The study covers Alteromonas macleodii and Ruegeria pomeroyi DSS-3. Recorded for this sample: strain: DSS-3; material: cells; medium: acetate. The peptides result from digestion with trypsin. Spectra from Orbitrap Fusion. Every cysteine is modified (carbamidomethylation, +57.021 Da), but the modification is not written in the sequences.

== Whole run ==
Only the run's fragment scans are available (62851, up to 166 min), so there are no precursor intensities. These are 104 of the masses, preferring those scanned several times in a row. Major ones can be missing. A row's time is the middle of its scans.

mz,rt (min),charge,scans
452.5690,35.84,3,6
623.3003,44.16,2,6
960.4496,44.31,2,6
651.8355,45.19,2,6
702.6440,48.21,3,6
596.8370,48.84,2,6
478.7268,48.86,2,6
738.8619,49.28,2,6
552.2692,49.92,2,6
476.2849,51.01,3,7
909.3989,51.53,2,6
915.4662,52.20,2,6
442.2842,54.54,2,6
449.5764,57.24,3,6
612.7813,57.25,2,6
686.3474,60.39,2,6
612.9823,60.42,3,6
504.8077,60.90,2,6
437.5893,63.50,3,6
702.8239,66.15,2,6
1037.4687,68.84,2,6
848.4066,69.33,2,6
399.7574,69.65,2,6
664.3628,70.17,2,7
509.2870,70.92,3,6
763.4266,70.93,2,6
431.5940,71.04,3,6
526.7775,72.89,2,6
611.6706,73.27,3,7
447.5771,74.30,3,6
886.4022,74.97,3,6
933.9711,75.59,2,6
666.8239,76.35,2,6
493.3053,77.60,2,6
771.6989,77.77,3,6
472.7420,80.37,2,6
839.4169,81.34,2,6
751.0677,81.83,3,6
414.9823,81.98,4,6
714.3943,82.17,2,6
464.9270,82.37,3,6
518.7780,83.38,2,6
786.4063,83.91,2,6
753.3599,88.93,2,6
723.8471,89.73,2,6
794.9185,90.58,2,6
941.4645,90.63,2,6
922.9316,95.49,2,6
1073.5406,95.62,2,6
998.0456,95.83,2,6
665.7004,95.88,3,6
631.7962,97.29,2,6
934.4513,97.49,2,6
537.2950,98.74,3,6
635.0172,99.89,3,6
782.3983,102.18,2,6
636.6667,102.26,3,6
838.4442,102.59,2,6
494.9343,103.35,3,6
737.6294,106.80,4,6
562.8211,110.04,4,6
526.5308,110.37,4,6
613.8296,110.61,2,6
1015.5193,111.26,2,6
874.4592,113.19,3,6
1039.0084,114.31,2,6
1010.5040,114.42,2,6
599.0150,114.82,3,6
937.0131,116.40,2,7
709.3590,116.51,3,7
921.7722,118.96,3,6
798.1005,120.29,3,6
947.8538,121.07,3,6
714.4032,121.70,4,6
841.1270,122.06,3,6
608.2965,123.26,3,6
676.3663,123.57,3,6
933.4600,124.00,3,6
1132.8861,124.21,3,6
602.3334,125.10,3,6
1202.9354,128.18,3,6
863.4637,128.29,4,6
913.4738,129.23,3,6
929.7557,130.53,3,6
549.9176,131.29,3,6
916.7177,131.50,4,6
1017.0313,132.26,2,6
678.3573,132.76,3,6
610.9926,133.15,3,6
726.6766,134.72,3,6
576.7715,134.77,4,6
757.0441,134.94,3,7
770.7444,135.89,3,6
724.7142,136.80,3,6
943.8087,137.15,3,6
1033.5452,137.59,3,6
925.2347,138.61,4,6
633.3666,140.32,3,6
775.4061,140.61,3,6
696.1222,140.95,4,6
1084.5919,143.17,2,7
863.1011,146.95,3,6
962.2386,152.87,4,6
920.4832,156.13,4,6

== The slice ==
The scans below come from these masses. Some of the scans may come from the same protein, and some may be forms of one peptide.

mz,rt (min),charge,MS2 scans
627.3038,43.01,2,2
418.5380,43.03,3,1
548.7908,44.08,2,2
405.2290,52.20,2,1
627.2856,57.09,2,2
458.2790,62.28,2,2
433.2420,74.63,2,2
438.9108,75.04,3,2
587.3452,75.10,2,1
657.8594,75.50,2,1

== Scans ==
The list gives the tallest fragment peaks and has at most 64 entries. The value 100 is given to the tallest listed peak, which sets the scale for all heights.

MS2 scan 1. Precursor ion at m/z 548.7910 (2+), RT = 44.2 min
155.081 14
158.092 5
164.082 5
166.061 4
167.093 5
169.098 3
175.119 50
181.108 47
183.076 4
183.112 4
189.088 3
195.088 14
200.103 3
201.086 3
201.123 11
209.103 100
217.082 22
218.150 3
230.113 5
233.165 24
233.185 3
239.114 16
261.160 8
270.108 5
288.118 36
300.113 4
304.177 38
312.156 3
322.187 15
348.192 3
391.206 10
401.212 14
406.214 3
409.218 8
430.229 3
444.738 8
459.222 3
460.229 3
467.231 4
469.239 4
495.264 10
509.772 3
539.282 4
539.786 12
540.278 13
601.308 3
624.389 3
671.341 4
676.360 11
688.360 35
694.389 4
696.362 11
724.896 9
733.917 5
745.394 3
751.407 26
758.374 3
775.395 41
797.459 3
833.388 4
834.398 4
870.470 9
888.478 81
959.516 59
Suggested sequence: HALSPSLSER
Conf.: very strong, 99%
Matched peaks:
209.103,b2+
888.478,y8+
959.516,y9+
175.119,y1+
181.108,a2+
775.395,y7+
304.177,b3-H2O+
688.360,y6+
217.082,internal SE
322.187,b3+
540.278,prec-NH3++
539.786,prec-H2O++
201.123,internal LS
391.206,b4-H2O+
870.470,y8-H2O+
444.738,y8++
409.218,b4+
158.092,y1-NH3+
671.341,y6-NH3+
183.112,internal LS-H2O
758.374,y7-NH3+
189.088,internal SE-CO

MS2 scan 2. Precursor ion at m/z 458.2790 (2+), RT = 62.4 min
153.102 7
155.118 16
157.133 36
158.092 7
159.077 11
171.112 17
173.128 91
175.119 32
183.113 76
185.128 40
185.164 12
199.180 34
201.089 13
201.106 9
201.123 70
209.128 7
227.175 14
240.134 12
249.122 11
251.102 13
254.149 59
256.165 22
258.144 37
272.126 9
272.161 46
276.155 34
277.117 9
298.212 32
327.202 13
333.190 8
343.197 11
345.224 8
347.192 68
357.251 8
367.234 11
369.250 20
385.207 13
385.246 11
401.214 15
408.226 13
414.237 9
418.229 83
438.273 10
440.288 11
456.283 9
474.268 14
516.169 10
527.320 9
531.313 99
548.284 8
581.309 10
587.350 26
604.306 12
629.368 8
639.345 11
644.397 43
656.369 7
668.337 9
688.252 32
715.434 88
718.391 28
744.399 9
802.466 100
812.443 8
Suggested sequence: LSAILAAEK
Conf.: very strong, 99%
Matched peaks:
802.466,y8+
531.313,y5+
173.128,a2+
715.434,y7+
418.229,y4+
183.113,b2-H2O+
201.123,b2+
347.192,y3+
254.149,b3-H2O+
272.161,b3+
644.397,y6+
185.128,internal AI
258.144,y2-H2O+
157.133,internal AI-CO
199.180,internal IL-CO
276.155,y2+
298.212,internal AIL
256.165,internal LAA
369.250,internal AILA
227.175,internal IL
385.207,internal LAAE
385.246,b4+
367.234,b4-H2O+
159.077,internal SA
272.126,internal AAE
201.106,y4-NH3++
357.251,a4+
Probably co-isolated: TPMLEAVR, 2+, precursor 458.75. Ions: y1+ 175.119, y3+ 345.224, y4+ 474.268, y5+ 587.350, y6+ 718.391

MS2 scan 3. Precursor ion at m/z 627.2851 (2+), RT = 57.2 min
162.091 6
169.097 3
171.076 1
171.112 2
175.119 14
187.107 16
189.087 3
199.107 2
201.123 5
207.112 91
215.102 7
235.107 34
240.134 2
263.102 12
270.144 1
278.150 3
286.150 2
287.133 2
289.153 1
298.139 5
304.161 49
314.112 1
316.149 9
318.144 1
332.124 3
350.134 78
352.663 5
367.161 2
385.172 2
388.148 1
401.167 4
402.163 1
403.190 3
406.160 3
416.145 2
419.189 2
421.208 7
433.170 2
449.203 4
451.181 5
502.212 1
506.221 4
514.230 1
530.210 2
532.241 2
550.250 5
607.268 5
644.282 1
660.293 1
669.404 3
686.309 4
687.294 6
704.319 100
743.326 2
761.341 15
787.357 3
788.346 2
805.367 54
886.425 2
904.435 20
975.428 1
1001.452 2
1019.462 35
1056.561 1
Suggested sequence: SFDVTPTSDER
Conf.: very strong, 99%
Matched peaks:
704.319,y6+
207.112,a2+
350.134,b3+
805.367,y7+
304.161,y2+
1019.462,y9+
235.107,b2+
904.435,y8+
187.107,internal DV-CO
175.119,y1+
263.102,internal FD
316.149,internal DVT
421.208,a4+
215.102,internal DV
687.294,y6-NH3+
352.663,y6++
607.268,y5+
298.139,internal DVT-H2O
201.123,internal VT
550.250,b5+
686.309,y6-H2O+
449.203,b4+
401.167,internal PTSD
506.221,y4+
787.357,y7-H2O+
403.190,y7++
189.087,internal TS
332.124,b3-H2O+
199.107,internal TP
532.241,b5-H2O+
788.346,y7-NH3+
1001.452,y9-H2O+
171.112,internal TP-CO
419.189,y3+
530.210,internal PTSDE
287.133,y2-NH3+
886.425,y8-H2O+
286.150,y2-H2O+
171.076,internal TS-H2O
402.163,y3-NH3+

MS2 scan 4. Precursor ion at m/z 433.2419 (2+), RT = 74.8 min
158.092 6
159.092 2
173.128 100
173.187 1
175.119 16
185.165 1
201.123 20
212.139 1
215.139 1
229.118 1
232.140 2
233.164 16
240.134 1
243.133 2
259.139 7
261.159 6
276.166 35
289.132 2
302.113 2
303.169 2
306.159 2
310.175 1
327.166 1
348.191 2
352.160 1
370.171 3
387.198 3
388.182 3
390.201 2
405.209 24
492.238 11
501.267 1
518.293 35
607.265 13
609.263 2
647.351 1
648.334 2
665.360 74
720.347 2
Suggested sequence: SLFLETR
Conf.: very strong, 99%
Matched peaks:
173.128,a2+
665.360,y5+
276.166,y2+
518.293,y4+
405.209,y3+
201.123,b2+
233.164,internal LF-CO
175.119,y1+
259.139,y2-NH3+
261.159,internal LF
158.092,y1-NH3+
387.198,y3-H2O+
388.182,y3-NH3+
648.334,y5-NH3+
348.191,b3+
390.201,internal FLE
243.133,internal LE
647.351,y5-H2O+
501.267,y4-NH3+
215.139,internal LE-CO

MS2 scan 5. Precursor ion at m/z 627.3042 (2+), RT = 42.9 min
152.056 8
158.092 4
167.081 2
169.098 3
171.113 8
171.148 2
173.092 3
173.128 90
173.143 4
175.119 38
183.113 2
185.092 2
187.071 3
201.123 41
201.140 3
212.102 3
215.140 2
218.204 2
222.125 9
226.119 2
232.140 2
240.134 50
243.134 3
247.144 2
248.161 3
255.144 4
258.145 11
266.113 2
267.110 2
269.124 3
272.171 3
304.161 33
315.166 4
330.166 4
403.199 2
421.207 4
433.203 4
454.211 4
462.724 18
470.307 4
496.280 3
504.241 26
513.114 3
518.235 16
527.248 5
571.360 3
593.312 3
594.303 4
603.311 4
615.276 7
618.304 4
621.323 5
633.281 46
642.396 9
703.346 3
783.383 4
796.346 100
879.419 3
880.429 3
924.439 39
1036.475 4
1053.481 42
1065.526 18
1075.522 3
Suggested sequence: SLEKYEAEER
Conf.: very strong, 99%
Matched peaks:
796.346,y6+
173.128,a2+
240.134,internal EK-H2O
633.281,y5+
1053.481,y8+
201.123,b2+
924.439,y7+
175.119,y1+
304.161,y2+
504.241,y4+
462.724,y7++
518.235,y8-H2O++
258.145,internal EK
615.276,y5-H2O+
527.248,y8++
621.323,b5+
158.092,y1-NH3+
330.166,b3+
618.304,prec-H2O++
433.203,y3+
421.207,internal EKY
454.211,y7-NH3++
603.311,b5-H2O+
243.134,internal LE
183.113,b2-H2O+
403.199,internal EKY-H2O
215.140,internal LE-CO

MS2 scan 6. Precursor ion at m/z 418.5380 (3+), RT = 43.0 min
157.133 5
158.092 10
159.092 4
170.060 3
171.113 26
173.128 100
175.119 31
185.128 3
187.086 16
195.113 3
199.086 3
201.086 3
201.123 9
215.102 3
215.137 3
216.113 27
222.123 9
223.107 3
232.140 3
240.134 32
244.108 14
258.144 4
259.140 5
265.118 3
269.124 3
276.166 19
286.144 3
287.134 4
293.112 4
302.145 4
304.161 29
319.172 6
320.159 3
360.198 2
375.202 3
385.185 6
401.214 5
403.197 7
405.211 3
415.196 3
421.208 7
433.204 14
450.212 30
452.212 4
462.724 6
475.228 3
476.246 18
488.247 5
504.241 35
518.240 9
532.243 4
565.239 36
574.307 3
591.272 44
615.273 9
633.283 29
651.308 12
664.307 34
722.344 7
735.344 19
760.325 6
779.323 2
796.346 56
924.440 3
The same neutral mass as scan 5, in a different charge state and at about the same time. Recurring here: scan 5's y1+, y2+, y3+, y4+, y5+, y6+, y7+ and y7++.
Suggested sequence: SLEKYEAEER
Conf.: very strong, 99%
Matched peaks:
173.128,a2+
796.346,y6+
504.241,y4+
240.134,internal EK-H2O
175.119,y1+
304.161,y2+
633.283,y5+
244.108,y4-NH3++
433.204,y3+
158.092,y1-NH3+
201.123,b2+
518.240,y8-H2O++
615.273,y5-H2O+
403.197,internal EKY-H2O
421.208,internal EKY
462.724,y7++
287.134,y2-NH3+
258.144,internal EK
293.112,internal YE
924.440,y7+
201.086,internal EA
265.118,internal YE-CO
415.196,y3-H2O+
779.323,y6-NH3+
Probably co-isolated: VAVDMSGR, 2+, precursor 417.71. Ions: b2+ 171.113, y2+ 232.140, y3+ 319.172, y4+ 450.212, y5+ 565.239, y6+ 664.307, y7+ 735.344

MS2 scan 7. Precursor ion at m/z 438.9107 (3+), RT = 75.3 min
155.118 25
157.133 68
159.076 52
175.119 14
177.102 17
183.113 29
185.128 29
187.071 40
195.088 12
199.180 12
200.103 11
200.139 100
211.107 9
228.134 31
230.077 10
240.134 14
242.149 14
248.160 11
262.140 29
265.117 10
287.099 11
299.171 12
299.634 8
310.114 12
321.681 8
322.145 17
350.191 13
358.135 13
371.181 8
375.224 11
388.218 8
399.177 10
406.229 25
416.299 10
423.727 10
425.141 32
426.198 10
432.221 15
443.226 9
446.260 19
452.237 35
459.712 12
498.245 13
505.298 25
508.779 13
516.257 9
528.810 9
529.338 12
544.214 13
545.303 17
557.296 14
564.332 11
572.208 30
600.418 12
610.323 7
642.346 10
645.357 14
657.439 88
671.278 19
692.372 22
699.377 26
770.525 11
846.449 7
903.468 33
Suggested sequence: NLALGFGHVGTTK
Conf.: very strong, 99%
Matched peaks:
200.139,a2+
452.237,y9++
903.468,y9+
228.134,b2+
699.377,y7+
505.298,y5+
406.229,y4+
242.149,internal ALG
508.779,y10++
350.191,y7++
299.171,b3+
248.160,y2+
423.727,y8++
399.177,internal GFGH
211.107,b2-NH3+
388.218,y4-H2O+
321.681,y6++
846.449,y8+
Probably co-isolated: ALFLEAGR, 2+, precursor 438.75. Ions: y1+ 175.119, b2+ 185.128, y4+ 432.221, y5+ 545.303, b6+ 645.357, y6+ 692.372

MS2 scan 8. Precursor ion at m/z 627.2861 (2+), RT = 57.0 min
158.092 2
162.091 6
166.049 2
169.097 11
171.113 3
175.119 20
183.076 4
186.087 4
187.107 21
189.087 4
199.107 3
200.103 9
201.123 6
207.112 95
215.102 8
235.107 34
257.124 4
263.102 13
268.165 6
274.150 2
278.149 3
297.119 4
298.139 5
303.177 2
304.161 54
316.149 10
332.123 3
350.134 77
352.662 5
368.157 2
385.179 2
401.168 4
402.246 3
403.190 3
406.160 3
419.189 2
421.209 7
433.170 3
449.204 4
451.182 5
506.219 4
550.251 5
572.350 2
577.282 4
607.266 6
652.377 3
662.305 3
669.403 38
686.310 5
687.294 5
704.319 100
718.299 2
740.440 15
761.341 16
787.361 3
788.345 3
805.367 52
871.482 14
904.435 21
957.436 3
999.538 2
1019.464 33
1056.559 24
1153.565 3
Same precursor as scan 3 and at about the same time. Recurring here: scan 3's y4+, y5+, y6+, y6++, y7+, y7++, y8+ and y9+.
Suggested sequence: SFDVTPTSDER
Conf.: very strong, 99%
Matched peaks:
704.319,y6+
207.112,a2+
350.134,b3+
304.161,y2+
805.367,y7+
235.107,b2+
1019.464,y9+
904.435,y8+
187.107,internal DV-CO
175.119,y1+
263.102,internal FD
316.149,internal DVT
215.102,internal DV
421.209,a4+
201.123,internal VT
607.266,y5+
686.310,y6-H2O+
687.294,y6-NH3+
298.139,internal DVT-H2O
352.662,y6++
550.251,b5+
506.219,y4+
401.168,internal PTSD
449.204,b4+
189.087,internal TS
332.123,b3-H2O+
171.113,internal TP-CO
199.107,internal TP
403.190,y7++
787.361,y7-H2O+
788.345,y7-NH3+
419.189,y3+
158.092,y1-NH3+

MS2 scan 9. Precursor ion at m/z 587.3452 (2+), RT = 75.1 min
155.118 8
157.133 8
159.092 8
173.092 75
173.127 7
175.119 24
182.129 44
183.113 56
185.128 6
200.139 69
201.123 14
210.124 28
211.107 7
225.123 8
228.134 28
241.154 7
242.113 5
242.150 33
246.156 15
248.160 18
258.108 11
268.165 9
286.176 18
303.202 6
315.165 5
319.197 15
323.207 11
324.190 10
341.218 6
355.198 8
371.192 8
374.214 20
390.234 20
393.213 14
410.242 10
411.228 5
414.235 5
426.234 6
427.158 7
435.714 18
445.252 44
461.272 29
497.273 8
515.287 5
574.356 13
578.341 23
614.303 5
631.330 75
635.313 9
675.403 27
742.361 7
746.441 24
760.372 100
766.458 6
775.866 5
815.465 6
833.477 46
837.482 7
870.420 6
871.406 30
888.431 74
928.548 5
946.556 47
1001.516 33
Suggested sequence: QVLSATIAAATK
Conf.: very strong, 99%
Matched peaks:
200.139,a2+
946.556,y10+
833.477,y9+
461.272,y5+
228.134,b2+
210.124,b2-H2O+
675.403,y7+
746.441,y8+
578.341,prec-H2O++
390.234,y4+
248.160,y2+
319.197,y3+
574.356,y6+
323.207,b3-H2O+
324.190,b3-NH3+
410.242,b4-H2O+
837.482,b9-H2O+
211.107,b2-NH3+
815.465,y9-H2O+
341.218,b3+
928.548,y10-H2O+
315.165,internal AAAT
Probably co-isolated: TALQEWAQAR, 2+, precursor 587.30. Ions: b2+ 173.092, y1+ 175.119, y2+ 246.156, b3+ 286.176, y3+ 374.214, b4+ 414.235, y4+ 445.252, y5+ 631.330, y6+ 760.372, y7+ 888.431, y8+ 1001.516

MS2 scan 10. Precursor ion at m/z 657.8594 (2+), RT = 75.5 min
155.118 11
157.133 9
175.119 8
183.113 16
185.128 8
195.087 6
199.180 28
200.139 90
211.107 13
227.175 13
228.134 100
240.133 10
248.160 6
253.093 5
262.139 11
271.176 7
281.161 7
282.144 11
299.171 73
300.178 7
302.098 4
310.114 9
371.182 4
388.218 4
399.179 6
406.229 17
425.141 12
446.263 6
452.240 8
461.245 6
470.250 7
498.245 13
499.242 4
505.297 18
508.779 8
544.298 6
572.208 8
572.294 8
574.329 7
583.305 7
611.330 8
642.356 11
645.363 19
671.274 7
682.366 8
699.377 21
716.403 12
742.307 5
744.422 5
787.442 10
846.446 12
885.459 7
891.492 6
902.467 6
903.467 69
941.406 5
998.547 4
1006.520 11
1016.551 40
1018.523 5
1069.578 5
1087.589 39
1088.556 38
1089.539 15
The same neutral mass as scan 7, at another charge and at about the same time. The peaks in common include that scan's y2+, y4+, y5+, y7+, y8+, y9+, y9++ and y10++.
Suggested sequence: NLALGFGHVGTTK
Conf.: very strong, 99%
Matched peaks:
228.134,b2+
200.139,a2+
299.171,b3+
903.467,y9+
1016.551,y10+
1087.589,y11+
699.377,y7+
505.297,y5+
406.229,y4+
211.107,b2-NH3+
846.446,y8+
282.144,b3-NH3+
642.356,y6+
157.133,internal LA-CO
452.240,y9++
508.779,y10++
185.128,internal LA
271.176,a3+
281.161,b3-H2O+
885.459,y9-H2O+
544.298,y11++
248.160,y2+
399.179,internal GFGH
195.087,internal GH
1069.578,y11-H2O+
388.218,y4-H2O+
998.547,y10-H2O+

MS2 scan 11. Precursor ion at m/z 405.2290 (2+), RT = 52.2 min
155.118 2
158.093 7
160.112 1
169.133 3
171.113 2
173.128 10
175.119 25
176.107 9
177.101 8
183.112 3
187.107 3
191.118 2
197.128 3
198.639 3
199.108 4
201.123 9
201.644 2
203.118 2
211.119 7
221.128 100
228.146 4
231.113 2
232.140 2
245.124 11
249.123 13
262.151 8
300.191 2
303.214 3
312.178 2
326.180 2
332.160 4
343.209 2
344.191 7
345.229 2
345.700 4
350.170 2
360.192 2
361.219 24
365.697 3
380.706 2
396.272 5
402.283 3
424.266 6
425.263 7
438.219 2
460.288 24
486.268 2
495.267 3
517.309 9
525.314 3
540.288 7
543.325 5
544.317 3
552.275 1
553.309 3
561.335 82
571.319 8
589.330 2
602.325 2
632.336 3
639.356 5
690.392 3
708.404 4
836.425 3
Suggested sequence: TFTVVSR
Conf.: very strong, 99%
Matched peaks:
221.128,a2+
561.335,y5+
175.119,y1+
361.219,y3+
460.288,y4+
249.123,b2+
245.124,y2-NH3+
173.128,internal TV-CO
201.123,internal TV
262.151,y2+
158.093,y1-NH3+
344.191,y3-NH3+
543.325,y5-H2O+
345.700,y6-H2O++
332.160,b3-H2O+
708.404,y6+
690.392,y6-H2O+
183.112,internal TV-H2O
187.107,internal VS
300.191,internal TVV
231.113,b2-H2O+
350.170,b3+
343.209,y3-H2O+

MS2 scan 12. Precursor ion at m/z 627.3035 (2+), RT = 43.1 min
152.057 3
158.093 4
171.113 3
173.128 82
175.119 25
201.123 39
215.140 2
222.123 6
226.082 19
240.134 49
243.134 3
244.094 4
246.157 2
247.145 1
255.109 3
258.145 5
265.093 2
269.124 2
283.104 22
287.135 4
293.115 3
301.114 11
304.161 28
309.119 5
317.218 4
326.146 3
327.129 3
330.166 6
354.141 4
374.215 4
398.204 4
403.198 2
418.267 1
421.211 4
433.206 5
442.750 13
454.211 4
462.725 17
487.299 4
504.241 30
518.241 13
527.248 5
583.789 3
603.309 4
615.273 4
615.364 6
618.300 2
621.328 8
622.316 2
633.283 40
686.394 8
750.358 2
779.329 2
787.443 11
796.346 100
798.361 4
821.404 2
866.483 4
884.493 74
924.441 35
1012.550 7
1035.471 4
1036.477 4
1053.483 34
The same neutral mass as scan 6, at another charge and at about the same time. Recurring here: scan 6's y1+, y2+, y3+, y4+, y5+, y6+, y7+ and y7++.
Suggested sequence: SLEKYEAEER
Conf.: very strong, 99%
Matched peaks:
796.346,y6+
173.128,a2+
240.134,internal EK-H2O
633.283,y5+
201.123,b2+
924.441,y7+
1053.483,y8+
504.241,y4+
304.161,y2+
175.119,y1+
462.725,y7++
518.241,y8-H2O++
621.328,b5+
330.166,b3+
258.145,internal EK
527.248,y8++
433.206,y3+
287.135,y2-NH3+
615.273,y5-H2O+
454.211,y7-NH3++
158.093,y1-NH3+
421.211,internal EKY
603.309,b5-H2O+
1036.477,y8-H2O+ M+1
1035.471,y8-H2O+
583.789,y9++
293.115,internal YE
243.134,internal LE
821.404,b7+
215.140,internal LE-CO
403.198,internal EKY-H2O
618.300,prec-H2O++

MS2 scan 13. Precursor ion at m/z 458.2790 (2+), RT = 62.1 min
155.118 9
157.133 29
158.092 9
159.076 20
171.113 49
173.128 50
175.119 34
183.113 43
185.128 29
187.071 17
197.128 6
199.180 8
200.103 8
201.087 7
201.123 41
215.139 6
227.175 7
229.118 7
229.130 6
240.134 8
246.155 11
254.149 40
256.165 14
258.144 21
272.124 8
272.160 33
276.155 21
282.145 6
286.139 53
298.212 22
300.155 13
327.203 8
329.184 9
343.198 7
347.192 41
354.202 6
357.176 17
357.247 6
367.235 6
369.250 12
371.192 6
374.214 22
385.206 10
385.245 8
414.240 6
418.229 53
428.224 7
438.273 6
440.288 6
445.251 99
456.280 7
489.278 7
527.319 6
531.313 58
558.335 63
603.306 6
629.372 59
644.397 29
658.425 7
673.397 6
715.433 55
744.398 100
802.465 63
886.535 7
Same precursor as scan 2 and at about the same time. The peaks in common include that scan's b4+, y2+, y3+, y4+, y5+, y6+, y7+ and y8+.
Suggested sequence: LSAILAAEK
Conf.: very strong, 99%
Matched peaks:
802.465,y8+
531.313,y5+
715.433,y7+
418.229,y4+
173.128,a2+
183.113,b2-H2O+
347.192,y3+
201.123,b2+
254.149,b3-H2O+
272.160,b3+
644.397,y6+
298.212,internal AIL
258.144,y2-H2O+
276.155,y2+
256.165,internal LAA
369.250,internal AILA
385.206,internal LAAE
329.184,y3-H2O+
272.124,internal AAE
385.245,b4+
367.235,b4-H2O+
357.247,a4+
Probably co-isolated: GLDALAQAR, 2+, precursor 457.76. Ions: b2+ 171.113, y1+ 175.119, y2+ 246.155, b3+ 286.139, b4+ 357.176, y3+ 374.214, y4+ 445.251, y5+ 558.335, y6+ 629.372, y7+ 744.398

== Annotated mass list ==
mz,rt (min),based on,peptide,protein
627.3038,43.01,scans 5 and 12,SLEKYEAEER,Uncharacterized protein (V5UYX9)
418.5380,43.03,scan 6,SLEKYEAEER,Uncharacterized protein (V5UYX9)
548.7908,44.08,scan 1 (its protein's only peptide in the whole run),HALSPSLSER,Smr domain protein (Q5LLN8) (rests on one peptide)
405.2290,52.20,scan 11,TFTVVSR,Uncharacterized protein (V5UYX9)
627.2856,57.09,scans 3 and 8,SFDVTPTSDER,Uncharacterized protein (V5UYX9)
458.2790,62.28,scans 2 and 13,LSAILAAEK,Uncharacterized protein (V5UYX9)
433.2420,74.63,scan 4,SLFLETR,Uncharacterized protein (V5UYX9)
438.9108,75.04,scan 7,NLALGFGHVGTTK,Uncharacterized protein (V5UYX9)
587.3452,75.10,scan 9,QVLSATIAAATK,Uncharacterized protein (V5UYX9)
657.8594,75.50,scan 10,NLALGFGHVGTTK,Uncharacterized protein (V5UYX9)

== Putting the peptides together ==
- Scans 2, 3, 4, 5, 6, 7, 8, 9, 10, 11, 12 and 13: 7 peptides of Uncharacterized protein (SPO2723a, V5UYX9). These scans cover residues 5-14, 17-23, 86-110, 172-189 and 197-205 of its 221 residues.